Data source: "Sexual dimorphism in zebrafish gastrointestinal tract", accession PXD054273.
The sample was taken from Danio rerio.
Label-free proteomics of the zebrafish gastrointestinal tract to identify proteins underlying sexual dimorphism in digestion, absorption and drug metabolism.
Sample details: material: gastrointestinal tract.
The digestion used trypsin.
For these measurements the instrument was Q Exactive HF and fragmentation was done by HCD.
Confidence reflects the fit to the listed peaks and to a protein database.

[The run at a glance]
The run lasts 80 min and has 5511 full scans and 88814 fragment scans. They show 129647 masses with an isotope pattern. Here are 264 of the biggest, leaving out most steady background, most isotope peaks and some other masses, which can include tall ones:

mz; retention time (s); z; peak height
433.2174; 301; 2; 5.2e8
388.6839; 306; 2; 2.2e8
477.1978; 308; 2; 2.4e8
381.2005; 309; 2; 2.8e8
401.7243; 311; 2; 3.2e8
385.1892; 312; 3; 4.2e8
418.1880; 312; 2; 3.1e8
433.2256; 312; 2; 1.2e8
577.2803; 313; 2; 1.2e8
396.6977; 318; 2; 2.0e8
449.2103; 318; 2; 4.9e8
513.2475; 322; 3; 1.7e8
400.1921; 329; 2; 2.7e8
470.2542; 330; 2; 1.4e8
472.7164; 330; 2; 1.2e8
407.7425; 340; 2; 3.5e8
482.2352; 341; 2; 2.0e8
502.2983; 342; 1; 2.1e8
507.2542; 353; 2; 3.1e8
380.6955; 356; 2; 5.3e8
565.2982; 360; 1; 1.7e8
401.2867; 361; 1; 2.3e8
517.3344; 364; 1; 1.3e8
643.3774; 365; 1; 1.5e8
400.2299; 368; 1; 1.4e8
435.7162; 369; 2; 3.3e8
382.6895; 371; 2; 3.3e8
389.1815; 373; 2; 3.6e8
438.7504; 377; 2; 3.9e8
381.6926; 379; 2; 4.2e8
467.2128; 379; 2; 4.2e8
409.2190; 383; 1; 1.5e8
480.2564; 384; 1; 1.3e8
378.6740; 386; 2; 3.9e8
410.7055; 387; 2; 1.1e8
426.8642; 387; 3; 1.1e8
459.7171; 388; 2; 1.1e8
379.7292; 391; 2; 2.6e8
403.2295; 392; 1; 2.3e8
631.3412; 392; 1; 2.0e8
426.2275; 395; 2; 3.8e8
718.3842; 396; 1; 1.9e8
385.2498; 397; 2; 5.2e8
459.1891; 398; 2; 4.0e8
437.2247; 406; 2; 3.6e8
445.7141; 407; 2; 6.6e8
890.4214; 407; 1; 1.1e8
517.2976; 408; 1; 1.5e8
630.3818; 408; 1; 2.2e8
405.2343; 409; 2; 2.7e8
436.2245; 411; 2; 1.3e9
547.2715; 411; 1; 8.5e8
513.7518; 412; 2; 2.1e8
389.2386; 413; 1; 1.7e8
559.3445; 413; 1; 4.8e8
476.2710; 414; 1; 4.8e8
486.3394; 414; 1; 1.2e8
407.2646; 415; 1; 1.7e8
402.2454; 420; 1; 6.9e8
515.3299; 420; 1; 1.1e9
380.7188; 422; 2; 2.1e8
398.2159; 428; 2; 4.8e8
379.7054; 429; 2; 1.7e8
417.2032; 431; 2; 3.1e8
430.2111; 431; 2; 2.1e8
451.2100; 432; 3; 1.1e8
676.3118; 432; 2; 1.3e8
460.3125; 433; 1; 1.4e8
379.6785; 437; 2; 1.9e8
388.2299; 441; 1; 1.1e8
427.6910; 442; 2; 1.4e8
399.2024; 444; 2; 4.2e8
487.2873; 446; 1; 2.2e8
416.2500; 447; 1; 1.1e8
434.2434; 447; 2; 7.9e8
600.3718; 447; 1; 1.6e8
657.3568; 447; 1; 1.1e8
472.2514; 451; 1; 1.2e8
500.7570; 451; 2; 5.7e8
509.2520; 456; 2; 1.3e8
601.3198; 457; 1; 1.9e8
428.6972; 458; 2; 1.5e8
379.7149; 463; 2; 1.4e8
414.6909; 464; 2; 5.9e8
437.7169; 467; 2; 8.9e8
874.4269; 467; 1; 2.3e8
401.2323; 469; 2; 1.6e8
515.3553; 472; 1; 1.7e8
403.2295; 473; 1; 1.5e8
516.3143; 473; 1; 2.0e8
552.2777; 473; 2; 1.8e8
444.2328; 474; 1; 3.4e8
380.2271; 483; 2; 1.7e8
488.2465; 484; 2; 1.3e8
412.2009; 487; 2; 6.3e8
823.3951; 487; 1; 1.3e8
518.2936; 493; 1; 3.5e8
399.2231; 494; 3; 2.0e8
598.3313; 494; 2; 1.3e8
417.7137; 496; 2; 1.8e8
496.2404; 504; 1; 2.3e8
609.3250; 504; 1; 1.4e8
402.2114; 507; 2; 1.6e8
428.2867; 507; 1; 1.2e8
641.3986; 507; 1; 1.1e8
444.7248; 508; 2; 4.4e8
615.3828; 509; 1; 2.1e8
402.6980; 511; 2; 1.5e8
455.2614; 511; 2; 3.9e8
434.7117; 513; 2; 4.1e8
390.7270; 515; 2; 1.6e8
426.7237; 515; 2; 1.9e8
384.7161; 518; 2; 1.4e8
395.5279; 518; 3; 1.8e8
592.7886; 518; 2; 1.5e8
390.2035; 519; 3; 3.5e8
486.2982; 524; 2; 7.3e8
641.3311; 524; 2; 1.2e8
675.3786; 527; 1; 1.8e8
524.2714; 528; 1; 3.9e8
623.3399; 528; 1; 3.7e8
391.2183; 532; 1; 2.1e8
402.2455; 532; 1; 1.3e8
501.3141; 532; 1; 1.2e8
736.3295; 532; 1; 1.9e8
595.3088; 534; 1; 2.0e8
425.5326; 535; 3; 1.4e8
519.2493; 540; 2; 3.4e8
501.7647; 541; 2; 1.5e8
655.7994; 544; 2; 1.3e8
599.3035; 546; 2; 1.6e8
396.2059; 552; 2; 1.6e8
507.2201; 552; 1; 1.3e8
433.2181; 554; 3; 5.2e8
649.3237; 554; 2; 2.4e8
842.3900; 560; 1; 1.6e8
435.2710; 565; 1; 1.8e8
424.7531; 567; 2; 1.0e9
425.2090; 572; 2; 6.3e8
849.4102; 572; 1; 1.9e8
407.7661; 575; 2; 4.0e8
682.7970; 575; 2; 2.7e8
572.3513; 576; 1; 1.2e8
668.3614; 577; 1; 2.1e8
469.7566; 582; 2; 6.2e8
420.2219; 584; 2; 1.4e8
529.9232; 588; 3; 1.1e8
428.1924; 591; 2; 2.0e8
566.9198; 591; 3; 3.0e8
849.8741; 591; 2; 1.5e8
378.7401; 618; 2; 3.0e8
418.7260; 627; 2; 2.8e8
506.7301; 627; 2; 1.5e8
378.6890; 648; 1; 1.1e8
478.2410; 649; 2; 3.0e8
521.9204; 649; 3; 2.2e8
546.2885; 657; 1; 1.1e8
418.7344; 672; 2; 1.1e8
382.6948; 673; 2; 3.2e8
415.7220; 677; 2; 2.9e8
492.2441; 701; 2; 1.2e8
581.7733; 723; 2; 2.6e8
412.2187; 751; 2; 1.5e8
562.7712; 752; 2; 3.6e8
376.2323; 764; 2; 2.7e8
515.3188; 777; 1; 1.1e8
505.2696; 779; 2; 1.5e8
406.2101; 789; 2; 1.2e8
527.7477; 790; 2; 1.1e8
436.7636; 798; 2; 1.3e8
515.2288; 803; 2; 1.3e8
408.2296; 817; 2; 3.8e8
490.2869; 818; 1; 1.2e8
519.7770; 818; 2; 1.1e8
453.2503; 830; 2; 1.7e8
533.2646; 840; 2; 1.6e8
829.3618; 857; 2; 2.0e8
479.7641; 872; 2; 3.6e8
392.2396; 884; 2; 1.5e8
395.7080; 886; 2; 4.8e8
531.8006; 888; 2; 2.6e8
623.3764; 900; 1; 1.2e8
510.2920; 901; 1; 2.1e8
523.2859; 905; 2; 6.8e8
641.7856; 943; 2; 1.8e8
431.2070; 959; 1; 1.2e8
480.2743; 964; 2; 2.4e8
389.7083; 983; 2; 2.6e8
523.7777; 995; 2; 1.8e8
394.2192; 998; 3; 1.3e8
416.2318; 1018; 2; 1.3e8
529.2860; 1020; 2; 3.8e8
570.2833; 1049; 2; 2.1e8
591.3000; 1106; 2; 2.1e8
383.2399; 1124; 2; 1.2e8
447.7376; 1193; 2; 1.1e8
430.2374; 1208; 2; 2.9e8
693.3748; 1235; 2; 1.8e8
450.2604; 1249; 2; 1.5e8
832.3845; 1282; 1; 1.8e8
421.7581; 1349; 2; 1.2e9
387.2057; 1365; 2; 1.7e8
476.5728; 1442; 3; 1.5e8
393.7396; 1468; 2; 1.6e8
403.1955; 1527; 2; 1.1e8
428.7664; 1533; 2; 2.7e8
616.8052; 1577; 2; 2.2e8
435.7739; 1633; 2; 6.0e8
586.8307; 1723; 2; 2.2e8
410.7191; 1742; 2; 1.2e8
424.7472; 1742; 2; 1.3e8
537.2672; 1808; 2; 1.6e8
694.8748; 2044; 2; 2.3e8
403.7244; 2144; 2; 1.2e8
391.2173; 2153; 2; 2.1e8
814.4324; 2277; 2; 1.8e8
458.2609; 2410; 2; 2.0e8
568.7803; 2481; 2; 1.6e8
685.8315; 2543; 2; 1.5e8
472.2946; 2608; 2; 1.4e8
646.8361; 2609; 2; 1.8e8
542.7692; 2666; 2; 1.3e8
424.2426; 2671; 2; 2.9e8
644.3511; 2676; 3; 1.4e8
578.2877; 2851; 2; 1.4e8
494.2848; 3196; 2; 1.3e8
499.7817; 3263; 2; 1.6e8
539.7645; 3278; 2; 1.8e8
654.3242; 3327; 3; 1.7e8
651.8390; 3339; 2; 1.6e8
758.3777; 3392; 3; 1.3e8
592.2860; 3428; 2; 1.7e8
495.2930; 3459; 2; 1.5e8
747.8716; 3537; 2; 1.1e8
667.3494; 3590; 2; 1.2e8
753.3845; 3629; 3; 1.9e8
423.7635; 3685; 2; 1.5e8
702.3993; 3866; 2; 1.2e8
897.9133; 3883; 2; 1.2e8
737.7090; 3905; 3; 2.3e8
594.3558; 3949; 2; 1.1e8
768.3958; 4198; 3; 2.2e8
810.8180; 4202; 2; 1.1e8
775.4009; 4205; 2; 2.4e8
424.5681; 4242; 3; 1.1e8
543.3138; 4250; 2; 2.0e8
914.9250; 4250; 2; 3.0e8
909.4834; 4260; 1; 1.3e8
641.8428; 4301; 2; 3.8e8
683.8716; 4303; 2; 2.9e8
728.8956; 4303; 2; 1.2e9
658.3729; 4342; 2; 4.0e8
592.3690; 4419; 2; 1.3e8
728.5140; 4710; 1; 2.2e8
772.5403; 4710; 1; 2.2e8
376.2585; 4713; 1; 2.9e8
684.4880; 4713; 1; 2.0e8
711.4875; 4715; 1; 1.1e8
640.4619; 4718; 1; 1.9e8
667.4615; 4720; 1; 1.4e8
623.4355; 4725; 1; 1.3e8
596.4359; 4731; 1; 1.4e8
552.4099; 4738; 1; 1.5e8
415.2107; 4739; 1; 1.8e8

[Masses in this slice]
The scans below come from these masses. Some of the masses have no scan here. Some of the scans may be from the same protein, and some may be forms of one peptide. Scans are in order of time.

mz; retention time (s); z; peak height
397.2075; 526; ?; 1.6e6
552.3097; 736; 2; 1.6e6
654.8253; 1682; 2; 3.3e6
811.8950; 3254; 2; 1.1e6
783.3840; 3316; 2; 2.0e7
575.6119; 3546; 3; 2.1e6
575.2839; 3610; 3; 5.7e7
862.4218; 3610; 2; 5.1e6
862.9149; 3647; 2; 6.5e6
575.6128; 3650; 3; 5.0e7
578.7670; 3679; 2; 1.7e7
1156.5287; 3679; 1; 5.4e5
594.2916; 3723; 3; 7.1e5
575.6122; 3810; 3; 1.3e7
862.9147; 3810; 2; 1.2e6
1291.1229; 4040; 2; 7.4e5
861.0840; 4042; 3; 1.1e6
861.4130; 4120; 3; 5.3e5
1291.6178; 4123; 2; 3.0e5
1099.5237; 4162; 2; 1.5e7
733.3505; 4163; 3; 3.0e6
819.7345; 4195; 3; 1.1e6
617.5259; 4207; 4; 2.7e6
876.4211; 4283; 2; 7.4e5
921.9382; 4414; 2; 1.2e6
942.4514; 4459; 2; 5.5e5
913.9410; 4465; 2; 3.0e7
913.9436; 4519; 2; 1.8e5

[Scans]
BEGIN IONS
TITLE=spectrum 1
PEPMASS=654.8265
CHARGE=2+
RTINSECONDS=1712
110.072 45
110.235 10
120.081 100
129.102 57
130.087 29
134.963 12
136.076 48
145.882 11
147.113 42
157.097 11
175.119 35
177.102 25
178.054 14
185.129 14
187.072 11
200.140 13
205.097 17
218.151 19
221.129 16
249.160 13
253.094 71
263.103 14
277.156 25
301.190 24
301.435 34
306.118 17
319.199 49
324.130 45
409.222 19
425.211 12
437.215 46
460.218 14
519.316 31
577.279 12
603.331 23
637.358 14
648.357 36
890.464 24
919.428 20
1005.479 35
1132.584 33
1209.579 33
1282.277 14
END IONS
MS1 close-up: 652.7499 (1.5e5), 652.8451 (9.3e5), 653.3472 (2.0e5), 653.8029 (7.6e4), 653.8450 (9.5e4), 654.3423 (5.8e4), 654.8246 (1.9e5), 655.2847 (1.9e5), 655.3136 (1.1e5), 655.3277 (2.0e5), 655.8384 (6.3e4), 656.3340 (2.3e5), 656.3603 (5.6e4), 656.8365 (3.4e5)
Identified fragments:
* 147.11 = y1
* 218.15 = y2
* 319.20 = y3
* 519.32 = y5
* 648.36 = y6
* 890.46 = y8
* 1005.48 = y9
* 1209.58 = y11
* 157.10 = b2
* 130.09 = y1-NH3
* 200.14 = y2-H2O
* 301.19 = y3-H2O
* 437.22 = y8-NH3++
* 129.10 = a2
* 177.10 = int. GF-CO
* 205.10 = int. GF
* 263.10 = int. FD
* 120.08 = Imm-F
Candidate: VGFDNQESITAK - 99%

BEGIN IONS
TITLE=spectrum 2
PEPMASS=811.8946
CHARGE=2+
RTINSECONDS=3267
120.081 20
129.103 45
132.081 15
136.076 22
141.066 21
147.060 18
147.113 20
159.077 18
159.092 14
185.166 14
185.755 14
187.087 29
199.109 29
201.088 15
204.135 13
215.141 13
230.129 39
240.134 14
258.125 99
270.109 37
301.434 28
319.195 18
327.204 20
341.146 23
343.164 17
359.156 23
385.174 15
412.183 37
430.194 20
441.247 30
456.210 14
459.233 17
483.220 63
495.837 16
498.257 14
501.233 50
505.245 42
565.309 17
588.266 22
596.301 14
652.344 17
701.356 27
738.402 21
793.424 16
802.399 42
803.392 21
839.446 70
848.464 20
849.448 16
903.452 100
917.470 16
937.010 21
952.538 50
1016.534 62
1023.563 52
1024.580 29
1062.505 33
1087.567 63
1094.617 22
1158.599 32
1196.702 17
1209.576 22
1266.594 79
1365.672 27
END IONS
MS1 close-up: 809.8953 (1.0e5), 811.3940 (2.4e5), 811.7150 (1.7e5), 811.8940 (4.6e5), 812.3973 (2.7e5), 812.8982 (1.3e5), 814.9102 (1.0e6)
Identified fragments:
* 147.11 = y1
* 319.20 = y3
* 1062.51 = y9
* 1209.58 = y10
* 1266.59 = y11
* 1365.67 = y12
* 258.13 = b2
* 129.10 = y1-H2O
* 230.13 = a2
* 803.39 = prec-NH3++
* 120.08 = Imm-F
* 159.09 = Imm-W
Candidate: AWVGFD(cam)NQESITAK - 20%; alternatively AWVGFDNQE(cam)SITAK - 20%

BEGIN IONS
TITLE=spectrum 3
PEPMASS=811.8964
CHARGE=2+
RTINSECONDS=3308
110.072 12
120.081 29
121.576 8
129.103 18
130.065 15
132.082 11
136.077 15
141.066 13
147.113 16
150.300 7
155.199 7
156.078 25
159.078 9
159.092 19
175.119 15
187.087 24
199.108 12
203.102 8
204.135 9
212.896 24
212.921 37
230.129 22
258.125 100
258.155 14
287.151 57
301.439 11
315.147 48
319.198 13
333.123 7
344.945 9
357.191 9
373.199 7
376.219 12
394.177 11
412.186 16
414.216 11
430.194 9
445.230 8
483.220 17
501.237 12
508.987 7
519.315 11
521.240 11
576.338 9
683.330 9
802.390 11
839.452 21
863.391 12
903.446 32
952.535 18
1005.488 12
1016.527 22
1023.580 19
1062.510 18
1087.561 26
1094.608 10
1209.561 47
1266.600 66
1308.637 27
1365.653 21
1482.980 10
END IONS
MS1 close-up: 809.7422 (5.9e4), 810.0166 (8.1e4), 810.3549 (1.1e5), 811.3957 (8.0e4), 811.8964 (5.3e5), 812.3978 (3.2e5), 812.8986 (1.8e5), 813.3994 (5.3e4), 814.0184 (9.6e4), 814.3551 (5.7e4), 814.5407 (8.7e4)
Identified fragments:
* 147.11 = y1
* 319.20 = y3
* 519.32 = y5
* 1062.51 = y9
* 1209.56 = y10
* 1266.60 = y11
* 1365.65 = y12
* 683.33 = y12++
* 258.13 = b2
* 357.19 = b3
* 414.22 = b4
* 129.10 = y1-H2O
* 230.13 = a2
* 120.08 = Imm-F
* 159.09 = Imm-W
Candidate: AWVGFD(cam)NQESITAK - 35%; alternatively AWVGFDNQE(cam)SITAK - 30%

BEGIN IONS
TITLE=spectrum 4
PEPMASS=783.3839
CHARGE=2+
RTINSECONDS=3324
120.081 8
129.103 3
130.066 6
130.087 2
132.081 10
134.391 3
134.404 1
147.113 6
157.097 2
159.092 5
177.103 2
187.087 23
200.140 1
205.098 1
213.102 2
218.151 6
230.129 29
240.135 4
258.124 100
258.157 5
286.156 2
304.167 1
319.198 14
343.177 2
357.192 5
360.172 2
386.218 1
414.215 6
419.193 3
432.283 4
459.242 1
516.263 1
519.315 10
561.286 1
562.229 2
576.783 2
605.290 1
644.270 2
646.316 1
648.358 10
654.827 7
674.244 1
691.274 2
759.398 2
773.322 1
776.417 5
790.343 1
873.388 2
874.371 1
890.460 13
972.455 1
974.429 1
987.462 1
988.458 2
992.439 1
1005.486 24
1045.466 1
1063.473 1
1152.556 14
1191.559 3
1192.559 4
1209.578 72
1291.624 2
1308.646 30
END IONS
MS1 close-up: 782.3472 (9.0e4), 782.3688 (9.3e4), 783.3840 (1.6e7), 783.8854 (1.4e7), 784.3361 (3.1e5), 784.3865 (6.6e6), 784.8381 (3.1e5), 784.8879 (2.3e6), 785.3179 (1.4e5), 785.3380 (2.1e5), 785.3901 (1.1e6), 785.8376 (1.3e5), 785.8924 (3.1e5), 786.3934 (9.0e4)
Against scan 1, this peptide measures about 257.11 Da heavier. Recurring here: scan 1's y1, y2, y3, y5, y6, y8, y9 and y11. Shifted by that mass: scan 1's b2 to 414.22 (b4 here).
Identified fragments:
* 147.11 = y1
* 218.15 = y2
* 319.20 = y3
* 432.28 = y4
* 519.32 = y5
* 648.36 = y6
* 776.42 = y7
* 890.46 = y8
* 1005.49 = y9
* 1152.56 = y10
* 576.78 = y10++
* 1209.58 = y11
* 605.29 = y11++
* 1308.65 = y12
* 654.83 = y12++
* 258.12 = b2
* 357.19 = b3
* 414.22 = b4
* 561.29 = b5
* 129.10 = y1-H2O
* 130.09 = y1-NH3
* 200.14 = y2-H2O
* 759.40 = y7-NH3
* 988.46 = y9-NH3
* 1191.56 = y11-H2O
* 1192.56 = y11-NH3
* 1291.62 = y12-NH3
* 646.32 = y12-NH3++
* 773.32 = b7-NH3
* 230.13 = a2
* 386.22 = a4
* 157.10 = int. VG
* 177.10 = int. GF-CO
* 205.10 = int. GF
* 286.16 = int. WV
* 304.17 = int. VGF
* 343.18 = int. WVG
* 419.19 = int. VGFD
* 120.08 = Imm-F
* 159.09 = Imm-W
Candidate: AWVGFDNQESITAK - 99%

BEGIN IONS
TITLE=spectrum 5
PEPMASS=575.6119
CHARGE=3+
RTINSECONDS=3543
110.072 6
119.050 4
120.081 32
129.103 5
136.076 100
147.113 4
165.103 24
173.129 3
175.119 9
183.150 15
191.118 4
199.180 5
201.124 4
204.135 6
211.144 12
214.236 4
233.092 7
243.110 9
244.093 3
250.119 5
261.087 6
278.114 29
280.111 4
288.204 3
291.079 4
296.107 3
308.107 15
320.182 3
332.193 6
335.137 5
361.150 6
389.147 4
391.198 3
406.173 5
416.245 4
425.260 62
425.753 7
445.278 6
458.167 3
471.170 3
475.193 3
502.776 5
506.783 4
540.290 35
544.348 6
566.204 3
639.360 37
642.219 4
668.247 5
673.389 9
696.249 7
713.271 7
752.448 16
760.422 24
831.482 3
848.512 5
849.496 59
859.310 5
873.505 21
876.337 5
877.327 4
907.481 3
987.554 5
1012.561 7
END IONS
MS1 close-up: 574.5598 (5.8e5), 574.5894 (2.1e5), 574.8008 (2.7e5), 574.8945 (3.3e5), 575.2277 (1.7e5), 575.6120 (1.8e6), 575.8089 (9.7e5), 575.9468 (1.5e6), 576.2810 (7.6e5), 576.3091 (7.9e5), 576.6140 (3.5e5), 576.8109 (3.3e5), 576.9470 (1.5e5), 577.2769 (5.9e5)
Identified fragments:
* 175.12 = y1
* 288.20 = y2
* 425.26 = y3
* 540.29 = y4
* 639.36 = y5
* 320.18 = y5++
* 752.45 = y6
* 849.50 = y7
* 1012.56 = y8
* 506.78 = y8++
* 308.11 = b2
* 471.17 = b3
* 713.27 = b6
* 876.34 = b7
* 696.25 = b6-NH3
* 859.31 = b7-NH3
* 280.11 = a2
* 183.15 = int. PL-CO
* 211.14 = int. PL
* 243.11 = int. NGA
* 250.12 = int. YN-CO
* 278.11 = int. YN
* 335.14 = int. YNG
* 406.17 = int. YNGA
* 110.07 = Imm-H
* 120.08 = Imm-F
* 136.08 = Imm-Y
Candidate: FC(cam)YNGAYPLVN(deam)HLR - 98%

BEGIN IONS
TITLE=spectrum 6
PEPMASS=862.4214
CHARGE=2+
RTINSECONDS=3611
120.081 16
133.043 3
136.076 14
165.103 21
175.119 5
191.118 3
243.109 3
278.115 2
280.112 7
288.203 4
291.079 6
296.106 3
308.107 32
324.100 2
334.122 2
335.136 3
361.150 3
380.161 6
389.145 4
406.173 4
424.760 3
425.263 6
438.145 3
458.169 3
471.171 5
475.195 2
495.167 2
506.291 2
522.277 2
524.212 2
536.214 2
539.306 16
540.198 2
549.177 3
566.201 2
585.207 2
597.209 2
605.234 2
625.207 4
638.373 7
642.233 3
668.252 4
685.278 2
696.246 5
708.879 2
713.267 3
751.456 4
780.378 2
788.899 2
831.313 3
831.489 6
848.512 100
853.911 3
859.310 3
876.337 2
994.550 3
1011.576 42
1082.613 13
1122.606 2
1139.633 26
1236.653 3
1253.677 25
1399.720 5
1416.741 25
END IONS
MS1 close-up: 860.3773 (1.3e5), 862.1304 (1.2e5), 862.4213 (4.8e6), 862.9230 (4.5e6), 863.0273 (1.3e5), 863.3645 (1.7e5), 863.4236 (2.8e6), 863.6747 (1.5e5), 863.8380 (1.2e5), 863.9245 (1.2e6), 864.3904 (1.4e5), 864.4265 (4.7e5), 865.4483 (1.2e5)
Against scan 5, this peptide measures about 0.99 Da lighter. Shared peaks include scan 5's b2, b3, b6, b7, y1, y2 and y3. Moved by the same mass: scan 5's y4 to 539.31, y5 to 638.37, y6 to 751.46, y7 to 848.51, y8 to 1011.58.
Identified fragments:
* 175.12 = y1
* 288.20 = y2
* 425.26 = y3
* 539.31 = y4
* 638.37 = y5
* 751.46 = y6
* 848.51 = y7
* 424.76 = y7++
* 1011.58 = y8
* 506.29 = y8++
* 1082.61 = y9
* 1139.63 = y10
* 1253.68 = y11
* 1416.74 = y12
* 708.88 = y12++
* 308.11 = b2
* 471.17 = b3
* 642.23 = b5
* 713.27 = b6
* 876.34 = b7
* 522.28 = y4-NH3
* 831.49 = y7-NH3
* 994.55 = y8-NH3
* 1122.61 = y10-NH3
* 1236.65 = y11-NH3
* 1399.72 = y12-NH3
* 780.38 = y13-NH3++
* 625.21 = b5-NH3
* 696.25 = b6-NH3
* 859.31 = b7-NH3
* 280.11 = a2
* 685.28 = a6
* 853.91 = prec-NH3++
* 243.11 = int. NGA
* 278.12 = int. YN
* 296.11 = int. C(cam)Y-CO
* 324.10 = int. C(cam)Y
* 335.14 = int. YNG
* 406.17 = int. YNGA
* 438.15 = int. C(cam)YN
* 495.17 = int. C(cam)YNG
* 120.08 = Imm-F
* 133.04 = Imm-C(cam)
* 136.08 = Imm-Y
Candidate: FC(cam)YNGAYPLVNHLR - 99%

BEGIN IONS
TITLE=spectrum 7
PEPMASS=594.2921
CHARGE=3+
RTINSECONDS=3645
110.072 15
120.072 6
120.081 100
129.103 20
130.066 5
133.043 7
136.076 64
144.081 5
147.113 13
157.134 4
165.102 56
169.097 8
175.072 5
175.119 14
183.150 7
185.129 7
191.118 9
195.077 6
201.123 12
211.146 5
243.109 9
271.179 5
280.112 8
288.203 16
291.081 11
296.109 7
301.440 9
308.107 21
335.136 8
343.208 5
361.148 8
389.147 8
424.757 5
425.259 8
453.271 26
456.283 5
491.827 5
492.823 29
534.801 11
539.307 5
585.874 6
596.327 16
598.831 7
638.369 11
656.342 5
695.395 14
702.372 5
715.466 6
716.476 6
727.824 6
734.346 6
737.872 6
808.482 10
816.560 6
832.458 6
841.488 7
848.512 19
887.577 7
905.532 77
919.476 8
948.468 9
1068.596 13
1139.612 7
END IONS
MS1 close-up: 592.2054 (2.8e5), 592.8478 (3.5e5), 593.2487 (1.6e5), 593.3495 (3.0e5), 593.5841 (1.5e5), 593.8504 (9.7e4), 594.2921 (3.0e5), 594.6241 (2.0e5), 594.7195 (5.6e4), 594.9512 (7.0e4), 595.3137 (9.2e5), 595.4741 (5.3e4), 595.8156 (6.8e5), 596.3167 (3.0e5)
Against scan 6, this peptide measures about 57.03 Da heavier. The peaks in common include scan 6's b2, y1 and y2. Moved by the same mass, divided by the ion's charge: that scan's y4 to 596.33, y5 to 695.40, y6 to 808.48, y7 to 905.53, y7++ to 453.27.
Identified fragments:
* 175.12 = y1
* 288.20 = y2
* 596.33 = y4
* 695.40 = y5
* 808.48 = y6
* 905.53 = y7
* 453.27 = y7++
* 1068.60 = y8
* 534.80 = y8++
* 598.83 = y10++
* 308.11 = b2
* 271.18 = y2-NH3
* 280.11 = a2
* 183.15 = int. PL-CO
* 211.15 = int. PL
* 243.11 = int. NGA
* 335.14 = int. YNG
* 110.07 = Imm-H
* 120.08 = Imm-F
* 133.04 = Imm-C(cam)
* 136.08 = Imm-Y
Candidate: FC(cam)YNGAYPLVNH(cam)LR - 60%

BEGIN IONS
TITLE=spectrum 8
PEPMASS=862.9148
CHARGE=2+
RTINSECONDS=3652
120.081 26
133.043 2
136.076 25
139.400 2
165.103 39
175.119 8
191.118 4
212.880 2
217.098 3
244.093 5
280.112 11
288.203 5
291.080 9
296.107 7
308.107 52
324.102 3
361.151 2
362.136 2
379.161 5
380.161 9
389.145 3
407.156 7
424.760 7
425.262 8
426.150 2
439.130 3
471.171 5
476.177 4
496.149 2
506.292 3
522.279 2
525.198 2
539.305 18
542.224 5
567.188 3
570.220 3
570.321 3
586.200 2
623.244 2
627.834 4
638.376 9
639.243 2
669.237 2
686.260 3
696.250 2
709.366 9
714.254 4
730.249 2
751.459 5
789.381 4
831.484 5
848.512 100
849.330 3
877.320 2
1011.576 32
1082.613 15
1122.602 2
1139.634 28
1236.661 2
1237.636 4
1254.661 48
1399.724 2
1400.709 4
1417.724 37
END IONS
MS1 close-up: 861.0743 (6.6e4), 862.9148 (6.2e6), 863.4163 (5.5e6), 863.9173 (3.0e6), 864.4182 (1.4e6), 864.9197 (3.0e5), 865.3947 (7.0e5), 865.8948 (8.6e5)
Same neutral mass as scan 5, at another charge, but 2 min later. A modification may sit on another residue here, which would move the fragments between the two sites. Shared peaks include scan 5's b2, b3, y1, y2 and y3.
Identified fragments:
* 175.12 = y1
* 288.20 = y2
* 425.26 = y3
* 539.31 = y4
* 638.38 = y5
* 751.46 = y6
* 848.51 = y7
* 424.76 = y7++
* 1011.58 = y8
* 506.29 = y8++
* 1082.61 = y9
* 1139.63 = y10
* 570.32 = y10++
* 1254.66 = y11
* 627.83 = y11++
* 1417.72 = y12
* 709.37 = y12++
* 789.38 = y13++
* 308.11 = b2
* 471.17 = b3
* 586.20 = b4
* 714.25 = b6
* 877.32 = b7
* 522.28 = y4-NH3
* 831.48 = y7-NH3
* 1122.60 = y10-NH3
* 1237.64 = y11-NH3
* 1400.71 = y12-NH3
* 696.25 = b6-H2O
* 280.11 = a2
* 686.26 = a6
* 849.33 = a7
* 244.09 = int. N(deam)GA
* 296.11 = int. C(cam)Y-CO
* 324.10 = int. C(cam)Y
* 407.16 = int. YN(deam)GA
* 439.13 = int. C(cam)YN(deam)
* 496.15 = int. C(cam)YN(deam)G
* 120.08 = Imm-F
* 133.04 = Imm-C(cam)
* 136.08 = Imm-Y
Candidate: FC(cam)YN(deam)GAYPLVNHLR - 99%

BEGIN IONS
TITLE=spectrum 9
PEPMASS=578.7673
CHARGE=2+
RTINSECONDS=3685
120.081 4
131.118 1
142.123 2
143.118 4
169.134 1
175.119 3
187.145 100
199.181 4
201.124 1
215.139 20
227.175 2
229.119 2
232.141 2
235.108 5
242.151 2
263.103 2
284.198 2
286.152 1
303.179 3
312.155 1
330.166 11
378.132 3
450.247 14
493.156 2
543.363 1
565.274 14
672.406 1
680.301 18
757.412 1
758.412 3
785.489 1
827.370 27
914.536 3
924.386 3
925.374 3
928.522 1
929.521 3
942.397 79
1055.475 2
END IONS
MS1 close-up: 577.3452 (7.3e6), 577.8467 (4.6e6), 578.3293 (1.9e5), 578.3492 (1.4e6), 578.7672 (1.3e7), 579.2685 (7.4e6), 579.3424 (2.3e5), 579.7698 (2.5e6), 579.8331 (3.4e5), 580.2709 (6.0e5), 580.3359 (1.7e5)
Identified fragments:
* 175.12 = y1
* 232.14 = y2
* 303.18 = y3
* 450.25 = y4
* 565.27 = y5
* 680.30 = y6
* 827.37 = y7
* 942.40 = y8
* 1055.48 = y9
* 215.14 = b2
* 330.17 = b3
* 286.15 = y3-NH3
* 924.39 = y8-H2O
* 925.37 = y8-NH3
* 312.16 = b3-H2O
* 187.15 = a2
* 201.12 = int. LD-CO
* 229.12 = int. LD
* 235.11 = int. DF-CO
* 263.10 = int. DF
* 378.13 = int. DFD
* 493.16 = int. DFDD
* 120.08 = Imm-F
Candidate: TLDFDDFAGR - 99%

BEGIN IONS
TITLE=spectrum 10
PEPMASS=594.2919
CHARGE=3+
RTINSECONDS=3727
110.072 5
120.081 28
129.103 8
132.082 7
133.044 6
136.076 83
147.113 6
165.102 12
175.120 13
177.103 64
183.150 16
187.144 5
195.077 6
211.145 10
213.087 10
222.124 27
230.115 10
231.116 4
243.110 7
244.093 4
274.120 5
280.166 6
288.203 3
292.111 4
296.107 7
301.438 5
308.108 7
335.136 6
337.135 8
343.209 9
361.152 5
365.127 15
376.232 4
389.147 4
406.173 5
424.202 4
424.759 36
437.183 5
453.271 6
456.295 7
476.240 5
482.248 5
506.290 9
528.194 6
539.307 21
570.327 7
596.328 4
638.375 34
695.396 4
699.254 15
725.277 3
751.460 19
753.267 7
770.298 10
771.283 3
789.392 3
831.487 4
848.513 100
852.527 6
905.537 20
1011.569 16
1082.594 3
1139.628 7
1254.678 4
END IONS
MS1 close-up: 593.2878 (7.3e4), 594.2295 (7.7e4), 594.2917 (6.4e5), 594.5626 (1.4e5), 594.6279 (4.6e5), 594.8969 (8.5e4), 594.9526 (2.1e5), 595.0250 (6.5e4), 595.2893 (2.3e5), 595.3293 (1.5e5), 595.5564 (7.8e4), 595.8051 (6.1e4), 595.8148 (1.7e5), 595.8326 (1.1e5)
Against scan 6, the neutral mass is about 57.03 Da heavier. Shared peaks include scan 6's y5, y6, y7, y7++, y8, y8++, y9 and y10. Shifted by that mass: scan 6's b2 to 365.13, b3 to 528.19, b5 to 699.25, b6 to 770.30.
Identified fragments:
* 175.12 = y1
* 288.20 = y2
* 539.31 = y4
* 638.38 = y5
* 751.46 = y6
* 376.23 = y6++
* 848.51 = y7
* 424.76 = y7++
* 1011.57 = y8
* 506.29 = y8++
* 1082.59 = y9
* 1139.63 = y10
* 570.33 = y10++
* 365.13 = b2
* 528.19 = b3
* 699.25 = b5
* 770.30 = b6
* 831.49 = y7-NH3
* 753.27 = b6-NH3
* 177.10 = a1
* 337.14 = a2
* 183.15 = int. PL-CO
* 211.15 = int. PL
* 243.11 = int. NGA
* 335.14 = int. YNG
* 406.17 = int. YNGA
* 110.07 = Imm-H
* 120.08 = Imm-F
* 133.04 = Imm-C(cam)
* 136.08 = Imm-Y
Candidate: (cam)-FC(cam)YNGAYPLVNHLR - 75%

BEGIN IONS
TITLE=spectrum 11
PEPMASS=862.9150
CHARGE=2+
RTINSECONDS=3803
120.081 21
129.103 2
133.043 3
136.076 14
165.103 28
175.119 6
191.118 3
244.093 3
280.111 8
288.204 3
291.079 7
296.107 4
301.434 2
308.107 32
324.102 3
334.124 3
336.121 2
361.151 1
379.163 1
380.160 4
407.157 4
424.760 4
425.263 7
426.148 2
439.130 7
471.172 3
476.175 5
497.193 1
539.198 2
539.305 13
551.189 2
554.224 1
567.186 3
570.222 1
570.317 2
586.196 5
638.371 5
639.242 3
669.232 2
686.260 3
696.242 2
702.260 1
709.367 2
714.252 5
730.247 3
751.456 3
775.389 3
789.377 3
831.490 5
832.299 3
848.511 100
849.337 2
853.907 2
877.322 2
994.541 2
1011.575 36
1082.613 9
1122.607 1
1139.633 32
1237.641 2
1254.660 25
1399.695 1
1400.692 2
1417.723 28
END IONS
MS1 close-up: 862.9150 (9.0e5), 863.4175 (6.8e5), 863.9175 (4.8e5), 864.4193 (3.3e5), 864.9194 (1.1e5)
The same precursor as scan 8, but 3 min later. The peaks in common include scan 8's y8, y9, y10, y10++, y11, y12, y12++ and y13++.
Identified fragments:
* 175.12 = y1
* 288.20 = y2
* 425.26 = y3
* 539.31 = y4
* 638.37 = y5
* 751.46 = y6
* 848.51 = y7
* 424.76 = y7++
* 1011.58 = y8
* 1082.61 = y9
* 1139.63 = y10
* 570.32 = y10++
* 1254.66 = y11
* 1417.72 = y12
* 709.37 = y12++
* 789.38 = y13++
* 308.11 = b2
* 471.17 = b3
* 586.20 = b4
* 714.25 = b6
* 877.32 = b7
* 831.49 = y7-NH3
* 994.54 = y8-NH3
* 1122.61 = y10-NH3
* 1237.64 = y11-NH3
* 1400.69 = y12-NH3
* 696.24 = b6-H2O
* 280.11 = a2
* 686.26 = a6
* 853.91 = prec-H2O++
* 244.09 = int. N(deam)GA
* 296.11 = int. C(cam)Y-CO
* 324.10 = int. C(cam)Y
* 336.12 = int. YN(deam)G
* 407.16 = int. YN(deam)GA
* 439.13 = int. C(cam)YN(deam)
* 120.08 = Imm-F
* 133.04 = Imm-C(cam)
* 136.08 = Imm-Y
Candidate: FC(cam)YN(deam)GAYPLVNHLR - 99%

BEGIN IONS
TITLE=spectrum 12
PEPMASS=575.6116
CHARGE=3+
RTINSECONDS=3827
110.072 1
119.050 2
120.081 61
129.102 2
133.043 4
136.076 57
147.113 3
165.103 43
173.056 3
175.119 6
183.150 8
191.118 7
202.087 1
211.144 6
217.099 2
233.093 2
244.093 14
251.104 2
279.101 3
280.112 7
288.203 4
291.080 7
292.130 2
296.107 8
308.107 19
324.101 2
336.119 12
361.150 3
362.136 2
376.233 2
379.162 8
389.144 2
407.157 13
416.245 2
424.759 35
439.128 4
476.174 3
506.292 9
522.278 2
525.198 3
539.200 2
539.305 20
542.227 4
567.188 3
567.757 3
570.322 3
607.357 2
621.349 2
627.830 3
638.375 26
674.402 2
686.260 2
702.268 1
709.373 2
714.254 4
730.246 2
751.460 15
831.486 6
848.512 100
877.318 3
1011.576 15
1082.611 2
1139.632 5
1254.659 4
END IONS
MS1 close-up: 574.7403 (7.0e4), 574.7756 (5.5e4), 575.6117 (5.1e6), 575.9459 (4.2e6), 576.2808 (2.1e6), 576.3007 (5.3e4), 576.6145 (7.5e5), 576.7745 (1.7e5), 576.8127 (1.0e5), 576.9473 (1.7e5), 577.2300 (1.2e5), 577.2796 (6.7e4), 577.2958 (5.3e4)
Same precursor as scan 5, but 5 min later. A modification may sit on another residue here, which would move the fragments between the two sites. Shared peaks include scan 5's b2, y1 and y2.
Identified fragments:
* 175.12 = y1
* 288.20 = y2
* 539.31 = y4
* 638.38 = y5
* 751.46 = y6
* 376.23 = y6++
* 848.51 = y7
* 424.76 = y7++
* 1011.58 = y8
* 506.29 = y8++
* 1082.61 = y9
* 1139.63 = y10
* 570.32 = y10++
* 1254.66 = y11
* 627.83 = y11++
* 709.37 = y12++
* 308.11 = b2
* 714.25 = b6
* 877.32 = b7
* 522.28 = y4-NH3
* 621.35 = y5-NH3
* 831.49 = y7-NH3
* 416.25 = y7-NH3++
* 280.11 = a2
* 686.26 = a6
* 173.06 = int. N(deam)G
* 183.15 = int. PL-CO
* 211.14 = int. PL
* 244.09 = int. N(deam)GA
* 292.13 = int. GAY
* 296.11 = int. C(cam)Y-CO
* 324.10 = int. C(cam)Y
* 336.12 = int. YN(deam)G
* 407.16 = int. YN(deam)GA
* 439.13 = int. C(cam)YN(deam)
* 674.40 = int. PLVNHL
* 110.07 = Imm-H
* 120.08 = Imm-F
* 133.04 = Imm-C(cam)
* 136.08 = Imm-Y
Candidate: FC(cam)YN(deam)GAYPLVNHLR - 99%

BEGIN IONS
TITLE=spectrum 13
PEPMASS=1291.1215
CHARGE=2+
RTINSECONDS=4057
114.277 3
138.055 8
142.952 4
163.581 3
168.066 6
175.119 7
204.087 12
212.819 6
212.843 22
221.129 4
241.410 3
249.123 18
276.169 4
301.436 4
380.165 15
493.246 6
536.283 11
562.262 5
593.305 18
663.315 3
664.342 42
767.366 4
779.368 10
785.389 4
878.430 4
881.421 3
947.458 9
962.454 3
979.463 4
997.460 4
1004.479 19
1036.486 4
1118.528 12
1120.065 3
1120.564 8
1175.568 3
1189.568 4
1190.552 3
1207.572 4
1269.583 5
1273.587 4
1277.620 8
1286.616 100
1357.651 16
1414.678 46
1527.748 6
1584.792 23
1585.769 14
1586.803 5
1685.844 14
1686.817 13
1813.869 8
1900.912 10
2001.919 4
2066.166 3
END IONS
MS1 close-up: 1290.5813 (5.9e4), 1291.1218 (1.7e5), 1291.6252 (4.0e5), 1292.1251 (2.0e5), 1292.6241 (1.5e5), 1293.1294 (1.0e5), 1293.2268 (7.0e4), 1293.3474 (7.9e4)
Identified fragments:
* 175.12 = y1
* 276.17 = y2
* 536.28 = y4
* 593.31 = y5
* 664.34 = y6
* 779.37 = y7
* 947.46 = y9
* 1004.48 = y10
* 1118.53 = y11
* 1189.57 = y12
* 1286.62 = y13
* 1357.65 = y14
* 1414.68 = y15
* 1527.75 = y16
* 1584.79 = y17
* 1685.84 = y18
* 1813.87 = y19
* 1900.91 = y20
* 249.12 = b2
* 380.17 = b3
* 493.25 = b4
* 997.46 = b9
* 1269.58 = y13-NH3
* 562.26 = b5-H2O
* 663.32 = b6-H2O
* 979.46 = b9-H2O
* 1036.49 = b10-H2O
* 1207.57 = b12-NH3
* 1277.62 = b13-H2O
* 221.13 = a2
Candidate: TFMLSTSQTGLGAPANGPADAGPYTR - 99%

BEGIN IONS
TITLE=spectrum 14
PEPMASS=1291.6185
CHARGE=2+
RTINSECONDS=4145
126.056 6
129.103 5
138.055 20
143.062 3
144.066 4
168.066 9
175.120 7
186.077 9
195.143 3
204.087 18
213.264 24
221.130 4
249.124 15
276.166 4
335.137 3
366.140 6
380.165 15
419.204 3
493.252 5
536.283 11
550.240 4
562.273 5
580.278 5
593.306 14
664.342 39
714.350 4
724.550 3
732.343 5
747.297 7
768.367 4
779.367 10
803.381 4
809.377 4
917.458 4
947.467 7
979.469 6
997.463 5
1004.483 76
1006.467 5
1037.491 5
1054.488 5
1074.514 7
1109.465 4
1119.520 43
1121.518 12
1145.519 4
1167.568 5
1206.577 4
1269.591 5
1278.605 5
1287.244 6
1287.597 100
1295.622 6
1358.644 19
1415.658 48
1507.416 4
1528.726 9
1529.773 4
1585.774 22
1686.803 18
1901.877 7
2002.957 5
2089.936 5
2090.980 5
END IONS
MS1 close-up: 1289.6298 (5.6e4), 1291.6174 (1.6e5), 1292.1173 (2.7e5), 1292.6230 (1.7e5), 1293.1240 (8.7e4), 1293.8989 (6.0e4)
Compared with scan 13, this peptide measures about 0.99 Da heavier. Shared peaks include scan 13's y1, y2, y4, y5, y6, y7, y9 and y10. Shifted by that mass: that scan's y11 to 1119.52, y13 to 1287.60, y14 to 1358.64, y15 to 1415.66, y16 to 1528.73.
Identified fragments:
* 175.12 = y1
* 276.17 = y2
* 536.28 = y4
* 593.31 = y5
* 664.34 = y6
* 779.37 = y7
* 947.47 = y9
* 1004.48 = y10
* 1119.52 = y11
* 1287.60 = y13
* 1358.64 = y14
* 1415.66 = y15
* 1528.73 = y16
* 1585.77 = y17
* 1686.80 = y18
* 1901.88 = y20
* 2002.96 = y21
* 249.12 = b2
* 380.17 = b3
* 493.25 = b4
* 580.28 = b5
* 768.37 = b7
* 997.46 = b9
* 1054.49 = b10
* 1167.57 = b11
* 1295.62 = b13
* 1269.59 = y13-H2O
* 562.27 = b5-H2O
* 979.47 = b9-H2O
* 1206.58 = b12-H2O
* 1278.61 = b13-NH3
* 221.13 = a2
Candidate: TFMLSTSQTGLGAPAN(deam)GPADAGPYTR - 99%

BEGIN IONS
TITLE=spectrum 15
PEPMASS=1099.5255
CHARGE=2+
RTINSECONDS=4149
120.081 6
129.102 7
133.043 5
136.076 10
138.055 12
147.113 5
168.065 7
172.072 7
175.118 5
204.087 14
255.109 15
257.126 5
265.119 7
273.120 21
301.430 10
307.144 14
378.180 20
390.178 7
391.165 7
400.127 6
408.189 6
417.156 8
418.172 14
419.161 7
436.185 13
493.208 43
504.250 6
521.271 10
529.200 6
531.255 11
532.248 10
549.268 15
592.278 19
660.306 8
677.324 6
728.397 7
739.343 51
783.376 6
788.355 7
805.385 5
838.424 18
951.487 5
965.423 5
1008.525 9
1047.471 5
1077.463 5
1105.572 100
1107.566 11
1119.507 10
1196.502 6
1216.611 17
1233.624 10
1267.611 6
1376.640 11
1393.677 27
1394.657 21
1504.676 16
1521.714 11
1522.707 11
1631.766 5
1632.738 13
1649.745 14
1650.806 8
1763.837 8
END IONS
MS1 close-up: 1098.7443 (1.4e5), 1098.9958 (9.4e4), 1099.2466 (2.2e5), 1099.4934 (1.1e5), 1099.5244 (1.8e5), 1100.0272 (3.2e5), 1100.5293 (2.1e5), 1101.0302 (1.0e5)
Identified fragments:
* 147.11 = y1
* 307.14 = y2
* 378.18 = y3
* 493.21 = y4
* 592.28 = y5
* 739.34 = y6
* 838.42 = y7
* 951.49 = y8
* 1008.53 = y9
* 1105.57 = y10
* 1233.62 = y11
* 1393.68 = y12
* 1521.71 = y13
* 172.07 = b2
* 273.12 = b3
* 436.19 = b4
* 549.27 = b5
* 677.32 = b6
* 805.39 = b7
* 965.42 = b8
* 129.10 = y1-H2O
* 1216.61 = y11-NH3
* 1376.64 = y12-NH3
* 1504.68 = y13-NH3
* 1631.77 = y14-H2O
* 1632.74 = y14-NH3
* 255.11 = b3-H2O
* 418.17 = b4-H2O
* 419.16 = b4-NH3
* 531.26 = b5-H2O
* 532.25 = b5-NH3
* 660.31 = b6-NH3
* 788.36 = b7-NH3
* 408.19 = a4
* 521.27 = a5
* 257.13 = int. QQ
* 265.12 = int. TY
* 417.16 = int. QQC(cam)
* 120.08 = Imm-F
* 133.04 = Imm-C(cam)
* 136.08 = Imm-Y
* 1522.71 = y13 isotope
Candidate: GNTYLQQC(cam)QPGLVFVDAC(cam)K - 99%

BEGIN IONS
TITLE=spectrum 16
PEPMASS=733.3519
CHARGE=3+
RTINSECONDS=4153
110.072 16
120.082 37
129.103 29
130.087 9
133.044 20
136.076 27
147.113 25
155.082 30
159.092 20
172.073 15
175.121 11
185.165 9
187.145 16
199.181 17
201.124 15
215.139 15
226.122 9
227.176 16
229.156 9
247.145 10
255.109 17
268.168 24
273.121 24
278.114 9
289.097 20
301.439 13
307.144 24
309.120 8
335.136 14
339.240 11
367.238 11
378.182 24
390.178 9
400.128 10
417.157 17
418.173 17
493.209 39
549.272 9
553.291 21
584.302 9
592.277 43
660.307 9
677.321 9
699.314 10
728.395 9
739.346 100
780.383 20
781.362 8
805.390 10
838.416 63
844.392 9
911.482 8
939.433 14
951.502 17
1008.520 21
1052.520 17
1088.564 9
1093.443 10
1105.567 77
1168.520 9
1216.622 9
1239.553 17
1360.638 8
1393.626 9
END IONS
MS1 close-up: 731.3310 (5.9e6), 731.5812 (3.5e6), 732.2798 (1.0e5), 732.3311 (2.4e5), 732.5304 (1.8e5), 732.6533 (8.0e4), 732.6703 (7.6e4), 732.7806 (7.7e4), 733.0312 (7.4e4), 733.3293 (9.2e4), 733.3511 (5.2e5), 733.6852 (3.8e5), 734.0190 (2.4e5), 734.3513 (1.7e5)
The same neutral mass as scan 15, in a different charge state and at about the same time. The peaks in common include that scan's y3, y4, y5, y6, y7, y8, y9 and y10.
Identified fragments:
* 147.11 = y1
* 307.14 = y2
* 378.18 = y3
* 493.21 = y4
* 592.28 = y5
* 739.35 = y6
* 838.42 = y7
* 951.50 = y8
* 1008.52 = y9
* 1105.57 = y10
* 553.29 = y10++
* 172.07 = b2
* 273.12 = b3
* 549.27 = b5
* 677.32 = b6
* 805.39 = b7
* 1360.64 = b12
* 129.10 = y1-H2O
* 130.09 = y1-NH3
* 255.11 = b3-H2O
* 418.17 = b4-H2O
* 660.31 = b6-NH3
* 155.08 = int. PG
* 226.12 = int. QP
* 247.15 = int. VF
* 268.17 = int. PGL
* 289.10 = int. QC(cam)
* 367.24 = int. PGLV
* 417.16 = int. QQC(cam)
* 120.08 = Imm-F
* 133.04 = Imm-C(cam)
* 136.08 = Imm-Y
Candidate: GNTYLQQC(cam)QPGLVFVDAC(cam)K - 99%

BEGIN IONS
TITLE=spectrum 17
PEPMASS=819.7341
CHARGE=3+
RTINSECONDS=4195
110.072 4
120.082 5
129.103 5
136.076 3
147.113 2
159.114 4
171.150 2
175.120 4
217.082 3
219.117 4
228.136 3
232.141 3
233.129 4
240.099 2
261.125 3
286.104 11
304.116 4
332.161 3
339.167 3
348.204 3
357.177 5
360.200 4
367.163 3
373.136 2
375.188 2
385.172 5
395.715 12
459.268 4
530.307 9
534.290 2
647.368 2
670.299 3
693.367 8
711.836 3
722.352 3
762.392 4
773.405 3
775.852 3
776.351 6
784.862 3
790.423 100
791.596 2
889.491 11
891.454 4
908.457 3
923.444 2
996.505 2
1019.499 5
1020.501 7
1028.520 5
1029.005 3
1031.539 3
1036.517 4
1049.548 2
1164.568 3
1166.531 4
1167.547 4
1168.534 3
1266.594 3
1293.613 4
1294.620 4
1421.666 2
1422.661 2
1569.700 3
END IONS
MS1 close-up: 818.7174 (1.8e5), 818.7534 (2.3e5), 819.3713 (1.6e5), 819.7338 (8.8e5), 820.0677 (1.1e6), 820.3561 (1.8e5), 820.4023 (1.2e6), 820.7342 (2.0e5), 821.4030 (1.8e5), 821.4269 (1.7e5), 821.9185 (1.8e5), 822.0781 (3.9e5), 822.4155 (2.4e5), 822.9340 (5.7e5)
Identified fragments:
* 175.12 = y1
* 232.14 = y2
* 360.20 = y3
* 459.27 = y4
* 530.31 = y5
* 693.37 = y6
* 790.42 = y7
* 395.72 = y7++
* 889.49 = y8
* 1036.52 = y9
* 217.08 = b2
* 304.12 = b3
* 1049.55 = b9
* 1164.57 = b10
* 1293.61 = b11
* 1421.67 = b12
* 784.86 = b13++
* 1019.50 = y9-NH3
* 286.10 = b3-H2O
* 385.17 = b4-H2O
* 1031.54 = b9-H2O
* 775.85 = b13-H2O++
* 776.35 = b13-NH3++
* 228.14 = int. VQ
* 233.13 = int. PY-CO
* 261.13 = int. PY
* 332.16 = int. PYA
* 348.20 = int. PIH
* 373.14 = int. DEQ
* 647.37 = int. PIHWI
* 762.39 = int. PIHWID
* 110.07 = Imm-H
* 136.08 = Imm-Y
* 1020.50 = y9-NH3 isotope
* 1294.62 = b11 isotope
* 1422.66 = b12 isotope
Candidate: ESSVPIHWIDEQM(ox)VPYAVQGR - 99%

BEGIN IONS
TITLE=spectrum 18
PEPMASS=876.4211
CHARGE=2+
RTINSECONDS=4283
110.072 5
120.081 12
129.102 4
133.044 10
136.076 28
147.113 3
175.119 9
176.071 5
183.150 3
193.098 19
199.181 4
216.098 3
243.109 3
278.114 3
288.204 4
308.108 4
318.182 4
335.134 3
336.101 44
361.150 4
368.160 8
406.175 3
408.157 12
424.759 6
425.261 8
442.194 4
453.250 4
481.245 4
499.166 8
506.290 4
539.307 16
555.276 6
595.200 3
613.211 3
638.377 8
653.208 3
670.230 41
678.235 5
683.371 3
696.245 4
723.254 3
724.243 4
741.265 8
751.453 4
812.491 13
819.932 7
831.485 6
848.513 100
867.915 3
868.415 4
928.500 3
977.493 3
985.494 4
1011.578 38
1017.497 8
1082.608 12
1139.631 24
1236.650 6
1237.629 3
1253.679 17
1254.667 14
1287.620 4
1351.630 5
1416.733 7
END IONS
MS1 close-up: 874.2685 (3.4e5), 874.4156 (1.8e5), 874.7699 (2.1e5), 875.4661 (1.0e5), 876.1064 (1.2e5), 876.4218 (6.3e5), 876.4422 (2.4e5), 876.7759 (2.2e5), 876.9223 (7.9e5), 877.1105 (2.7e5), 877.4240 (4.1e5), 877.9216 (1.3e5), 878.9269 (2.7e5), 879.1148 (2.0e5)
Relative to scan 6, the neutral mass is about 28.00 Da heavier. Shared peaks include scan 6's y7, y7++, y8, y8++, y9, y10, y11 and y12. Moved by the same mass: scan 6's b2 to 336.10, b3 to 499.17, b5 to 670.23, b6 to 741.27.
Identified fragments:
* 175.12 = y1
* 288.20 = y2
* 425.26 = y3
* 539.31 = y4
* 638.38 = y5
* 751.45 = y6
* 848.51 = y7
* 424.76 = y7++
* 1011.58 = y8
* 506.29 = y8++
* 1082.61 = y9
* 1139.63 = y10
* 1253.68 = y11
* 1416.73 = y12
* 176.07 = b1
* 336.10 = b2
* 499.17 = b3
* 613.21 = b4
* 670.23 = b5
* 741.27 = b6
* 831.49 = y7-NH3
* 1236.65 = y11-NH3
* 595.20 = b4-H2O
* 653.21 = b5-NH3
* 723.25 = b6-H2O
* 724.24 = b6-NH3
* 308.11 = a2
* 867.92 = prec-NH3++
* 243.11 = int. NGA
* 278.11 = int. YN
* 335.13 = int. YNG
* 406.18 = int. YNGA
* 110.07 = Imm-H
* 120.08 = Imm-F
* 133.04 = Imm-C(cam)
* 136.08 = Imm-Y
* 868.42 = prec-NH3++ isotope
Candidate: (fo)-FC(cam)YNGAYPLVNHLR - 85%

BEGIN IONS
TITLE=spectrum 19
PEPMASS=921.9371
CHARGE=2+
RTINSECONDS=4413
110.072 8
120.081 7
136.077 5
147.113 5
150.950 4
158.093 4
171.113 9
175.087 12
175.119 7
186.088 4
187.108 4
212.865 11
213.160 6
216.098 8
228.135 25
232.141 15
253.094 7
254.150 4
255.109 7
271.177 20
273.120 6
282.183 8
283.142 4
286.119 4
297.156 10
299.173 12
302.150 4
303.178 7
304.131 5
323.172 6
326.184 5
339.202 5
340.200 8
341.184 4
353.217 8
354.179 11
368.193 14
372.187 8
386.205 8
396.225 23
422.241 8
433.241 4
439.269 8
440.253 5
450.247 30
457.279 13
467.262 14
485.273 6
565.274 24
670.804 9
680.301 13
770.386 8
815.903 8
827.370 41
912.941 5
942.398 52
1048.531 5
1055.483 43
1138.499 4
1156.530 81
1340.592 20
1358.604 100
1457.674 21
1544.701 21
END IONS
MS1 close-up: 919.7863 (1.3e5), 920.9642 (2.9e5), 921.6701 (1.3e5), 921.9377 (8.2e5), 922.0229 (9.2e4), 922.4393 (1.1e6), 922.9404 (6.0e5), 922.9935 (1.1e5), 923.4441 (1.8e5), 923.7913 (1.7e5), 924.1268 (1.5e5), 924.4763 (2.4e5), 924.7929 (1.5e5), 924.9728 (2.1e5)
Compared with scan 9, this peptide measures about 686.34 Da heavier. The peaks in common include scan 9's y2, y3, y4, y5, y6, y7, y8 and y9.
Identified fragments:
* 175.12 = y1
* 232.14 = y2
* 303.18 = y3
* 450.25 = y4
* 565.27 = y5
* 680.30 = y6
* 827.37 = y7
* 942.40 = y8
* 1055.48 = y9
* 1156.53 = y10
* 1358.60 = y11
* 1457.67 = y12
* 1544.70 = y13
* 171.11 = b2
* 228.14 = b3
* 299.17 = b4
* 386.21 = b5
* 485.27 = b6
* 158.09 = y1-NH3
* 1340.59 = y11-H2O
* 670.80 = y11-H2O++
* 368.19 = b5-H2O
* 467.26 = b6-H2O
* 770.39 = b8-H2O
* 271.18 = a4
* 457.28 = a6
* 912.94 = prec-H2O++
* 186.09 = int. GGA
* 187.11 = int. SV
* 216.10 = int. GAS
* 273.12 = int. GGAS
* 286.12 = int. W(ox)T-H2O
* 302.15 = int. VW(ox)
* 304.13 = int. W(ox)T
* 120.08 = Imm-F
Candidate: LGGASVW(ox)TLDFDDFAGR - 90%

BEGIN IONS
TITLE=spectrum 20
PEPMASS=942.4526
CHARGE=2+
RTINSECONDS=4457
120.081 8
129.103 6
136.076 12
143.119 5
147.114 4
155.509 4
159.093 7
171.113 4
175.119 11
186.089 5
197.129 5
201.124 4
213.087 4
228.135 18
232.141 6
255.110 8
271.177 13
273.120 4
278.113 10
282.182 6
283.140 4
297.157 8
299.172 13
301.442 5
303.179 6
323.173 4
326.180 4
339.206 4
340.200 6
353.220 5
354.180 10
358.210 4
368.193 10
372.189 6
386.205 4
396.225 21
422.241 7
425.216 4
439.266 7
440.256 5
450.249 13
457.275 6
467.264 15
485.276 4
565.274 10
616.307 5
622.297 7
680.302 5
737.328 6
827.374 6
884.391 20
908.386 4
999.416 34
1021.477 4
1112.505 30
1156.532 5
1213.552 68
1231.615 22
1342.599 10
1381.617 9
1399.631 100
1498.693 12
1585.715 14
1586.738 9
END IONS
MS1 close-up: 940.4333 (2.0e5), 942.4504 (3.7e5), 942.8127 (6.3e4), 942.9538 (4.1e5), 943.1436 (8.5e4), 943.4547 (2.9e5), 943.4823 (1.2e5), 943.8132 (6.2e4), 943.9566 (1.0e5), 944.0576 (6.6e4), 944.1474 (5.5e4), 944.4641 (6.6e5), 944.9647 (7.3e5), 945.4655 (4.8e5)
Identified fragments:
* 175.12 = y1
* 232.14 = y2
* 303.18 = y3
* 450.25 = y4
* 565.27 = y5
* 737.33 = y6
* 884.39 = y7
* 999.42 = y8
* 1112.51 = y9
* 1213.55 = y10
* 1399.63 = y11
* 1498.69 = y12
* 1585.72 = y13
* 171.11 = b2
* 228.14 = b3
* 299.17 = b4
* 386.21 = b5
* 485.28 = b6
* 1381.62 = y11-H2O
* 368.19 = b5-H2O
* 467.26 = b6-H2O
* 143.12 = a2
* 271.18 = a4
* 358.21 = a5
* 457.28 = a6
* 186.09 = int. GGA
* 273.12 = int. GGAS
* 120.08 = Imm-F
* 159.09 = Imm-W
Candidate: LGGASVWTLDFD(cam)DFAGR - 35%; alternatively LGGASVWTLDFDD(cam)FAGR - 30%; alternatively LGGASVWTLD(cam)FDDFAGR - 10%

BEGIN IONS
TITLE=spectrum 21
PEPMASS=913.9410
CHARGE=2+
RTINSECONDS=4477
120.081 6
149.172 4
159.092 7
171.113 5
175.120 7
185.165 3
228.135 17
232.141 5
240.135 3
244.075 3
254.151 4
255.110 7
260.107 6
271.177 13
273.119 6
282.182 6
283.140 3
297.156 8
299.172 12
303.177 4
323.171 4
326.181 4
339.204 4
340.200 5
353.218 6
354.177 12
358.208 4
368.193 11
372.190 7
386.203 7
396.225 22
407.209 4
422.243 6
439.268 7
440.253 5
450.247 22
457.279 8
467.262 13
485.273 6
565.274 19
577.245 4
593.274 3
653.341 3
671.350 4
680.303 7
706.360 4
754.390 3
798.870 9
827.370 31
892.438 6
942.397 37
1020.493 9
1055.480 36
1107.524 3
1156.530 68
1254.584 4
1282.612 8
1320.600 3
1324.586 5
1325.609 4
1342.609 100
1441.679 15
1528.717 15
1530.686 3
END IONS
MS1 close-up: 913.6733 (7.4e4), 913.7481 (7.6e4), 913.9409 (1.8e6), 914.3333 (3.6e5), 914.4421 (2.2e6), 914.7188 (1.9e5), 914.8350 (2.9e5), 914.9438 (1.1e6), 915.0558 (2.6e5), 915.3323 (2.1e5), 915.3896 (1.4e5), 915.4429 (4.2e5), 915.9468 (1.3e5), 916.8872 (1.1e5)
Against scan 19, this peptide measures about 15.99 Da lighter. Shared peaks include scan 19's y3, y4, y5, y6, y7, y8, y9 and y10. Moved by the same mass: that scan's y11 to 1342.61, y12 to 1441.68, y13 to 1528.72.
Identified fragments:
* 175.12 = y1
* 232.14 = y2
* 303.18 = y3
* 450.25 = y4
* 565.27 = y5
* 680.30 = y6
* 827.37 = y7
* 942.40 = y8
* 1055.48 = y9
* 1156.53 = y10
* 1342.61 = y11
* 1441.68 = y12
* 1528.72 = y13
* 171.11 = b2
* 228.14 = b3
* 299.17 = b4
* 386.20 = b5
* 485.27 = b6
* 671.35 = b7
* 368.19 = b5-H2O
* 467.26 = b6-H2O
* 653.34 = b7-H2O
* 754.39 = b8-H2O
* 271.18 = a4
* 358.21 = a5
* 457.28 = a6
* 273.12 = int. GGAS
* 120.08 = Imm-F
* 159.09 = Imm-W
Candidate: LGGASVWTLDFDDFAGR - 99%

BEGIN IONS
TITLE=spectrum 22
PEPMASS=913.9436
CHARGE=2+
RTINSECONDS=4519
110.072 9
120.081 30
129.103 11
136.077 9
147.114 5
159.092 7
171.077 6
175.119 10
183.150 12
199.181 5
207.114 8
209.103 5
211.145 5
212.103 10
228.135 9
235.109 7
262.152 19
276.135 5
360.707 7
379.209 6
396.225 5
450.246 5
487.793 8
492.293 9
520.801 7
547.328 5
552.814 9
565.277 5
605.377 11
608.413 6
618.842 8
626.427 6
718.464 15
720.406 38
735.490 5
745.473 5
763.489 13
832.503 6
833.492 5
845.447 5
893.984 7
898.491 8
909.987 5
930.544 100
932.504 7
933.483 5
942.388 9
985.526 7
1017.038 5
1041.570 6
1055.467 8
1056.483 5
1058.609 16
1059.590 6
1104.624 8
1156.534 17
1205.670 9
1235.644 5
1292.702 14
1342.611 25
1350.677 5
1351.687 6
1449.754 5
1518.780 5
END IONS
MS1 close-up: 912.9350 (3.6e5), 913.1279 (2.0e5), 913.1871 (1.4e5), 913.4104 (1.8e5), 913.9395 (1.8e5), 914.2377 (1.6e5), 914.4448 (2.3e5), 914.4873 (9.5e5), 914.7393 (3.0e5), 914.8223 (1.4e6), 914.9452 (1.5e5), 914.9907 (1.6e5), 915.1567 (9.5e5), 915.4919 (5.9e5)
Same precursor as scan 21. Shared peaks include scan 21's b3, y1, y4, y5, y8, y9, y10 and y11.
Identified fragments:
* 175.12 = y1
* 450.25 = y4
* 565.28 = y5
* 942.39 = y8
* 1055.47 = y9
* 1156.53 = y10
* 1342.61 = y11
* 228.14 = b3
* 120.08 = Imm-F
* 159.09 = Imm-W
Candidate: LGGASVWTLDFDDFAGR - 99%

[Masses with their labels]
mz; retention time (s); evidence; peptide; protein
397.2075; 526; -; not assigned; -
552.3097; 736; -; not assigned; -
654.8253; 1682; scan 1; VGFDNQESITAK; chia.1
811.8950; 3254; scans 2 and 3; AWVGFD(cam)NQESITAK (only a guess); chia.1, if the peptide is right
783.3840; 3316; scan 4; AWVGFDNQESITAK; chia.1
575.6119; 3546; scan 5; FC(cam)YNGAYPLVN(deam)HLR; chia.1
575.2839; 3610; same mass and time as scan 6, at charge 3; FC(cam)YNGAYPLVNHLR; chia.1
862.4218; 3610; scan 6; FC(cam)YNGAYPLVNHLR; chia.1
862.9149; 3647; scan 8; FC(cam)YN(deam)GAYPLVNHLR; chia.1
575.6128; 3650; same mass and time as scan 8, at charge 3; FC(cam)YN(deam)GAYPLVNHLR; chia.1
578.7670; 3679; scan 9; TLDFDDFAGR; chia.1
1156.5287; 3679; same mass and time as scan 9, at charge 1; TLDFDDFAGR; chia.1
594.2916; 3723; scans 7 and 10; (cam)-FC(cam)YNGAYPLVNHLR (uncertain); chia.1, if the peptide is right
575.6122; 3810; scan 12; FC(cam)YN(deam)GAYPLVNHLR; chia.1
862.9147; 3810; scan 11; FC(cam)YN(deam)GAYPLVNHLR; chia.1
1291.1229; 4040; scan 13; TFMLSTSQTGLGAPANGPADAGPYTR; chia.1
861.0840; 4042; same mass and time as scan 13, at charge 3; TFMLSTSQTGLGAPANGPADAGPYTR; chia.1
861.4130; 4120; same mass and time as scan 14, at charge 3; TFMLSTSQTGLGAPAN(deam)GPADAGPYTR; chia.1
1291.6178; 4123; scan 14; TFMLSTSQTGLGAPAN(deam)GPADAGPYTR; chia.1
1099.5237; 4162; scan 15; GNTYLQQC(cam)QPGLVFVDAC(cam)K; chia.1
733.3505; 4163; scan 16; GNTYLQQC(cam)QPGLVFVDAC(cam)K; chia.1
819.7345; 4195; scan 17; ESSVPIHWIDEQM(ox)VPYAVQGR; chia.1
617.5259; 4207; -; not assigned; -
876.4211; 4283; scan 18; (fo)-FC(cam)YNGAYPLVNHLR; chia.1
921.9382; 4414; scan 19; LGGASVW(ox)TLDFDDFAGR; chia.1
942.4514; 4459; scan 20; LGGASVWTLDFD(cam)DFAGR (only a guess); chia.1, if the peptide is right
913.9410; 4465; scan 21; LGGASVWTLDFDDFAGR; chia.1
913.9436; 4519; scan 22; LGGASVWTLDFDDFAGR; chia.1

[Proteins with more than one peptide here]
- Scans 1, 4, 5, 6, 8, 9, 11, 12, 13, 14, 15, 16, 17, 18, 19, 21 and 22: 8 peptides of chitinase (chia.1, Q7ZVF1). These scans cover residues 271-296, 310-344, 353-383 and 432-450 of its 455 residues. Scans 2, 3, 7, 10 and 20 may belong here too.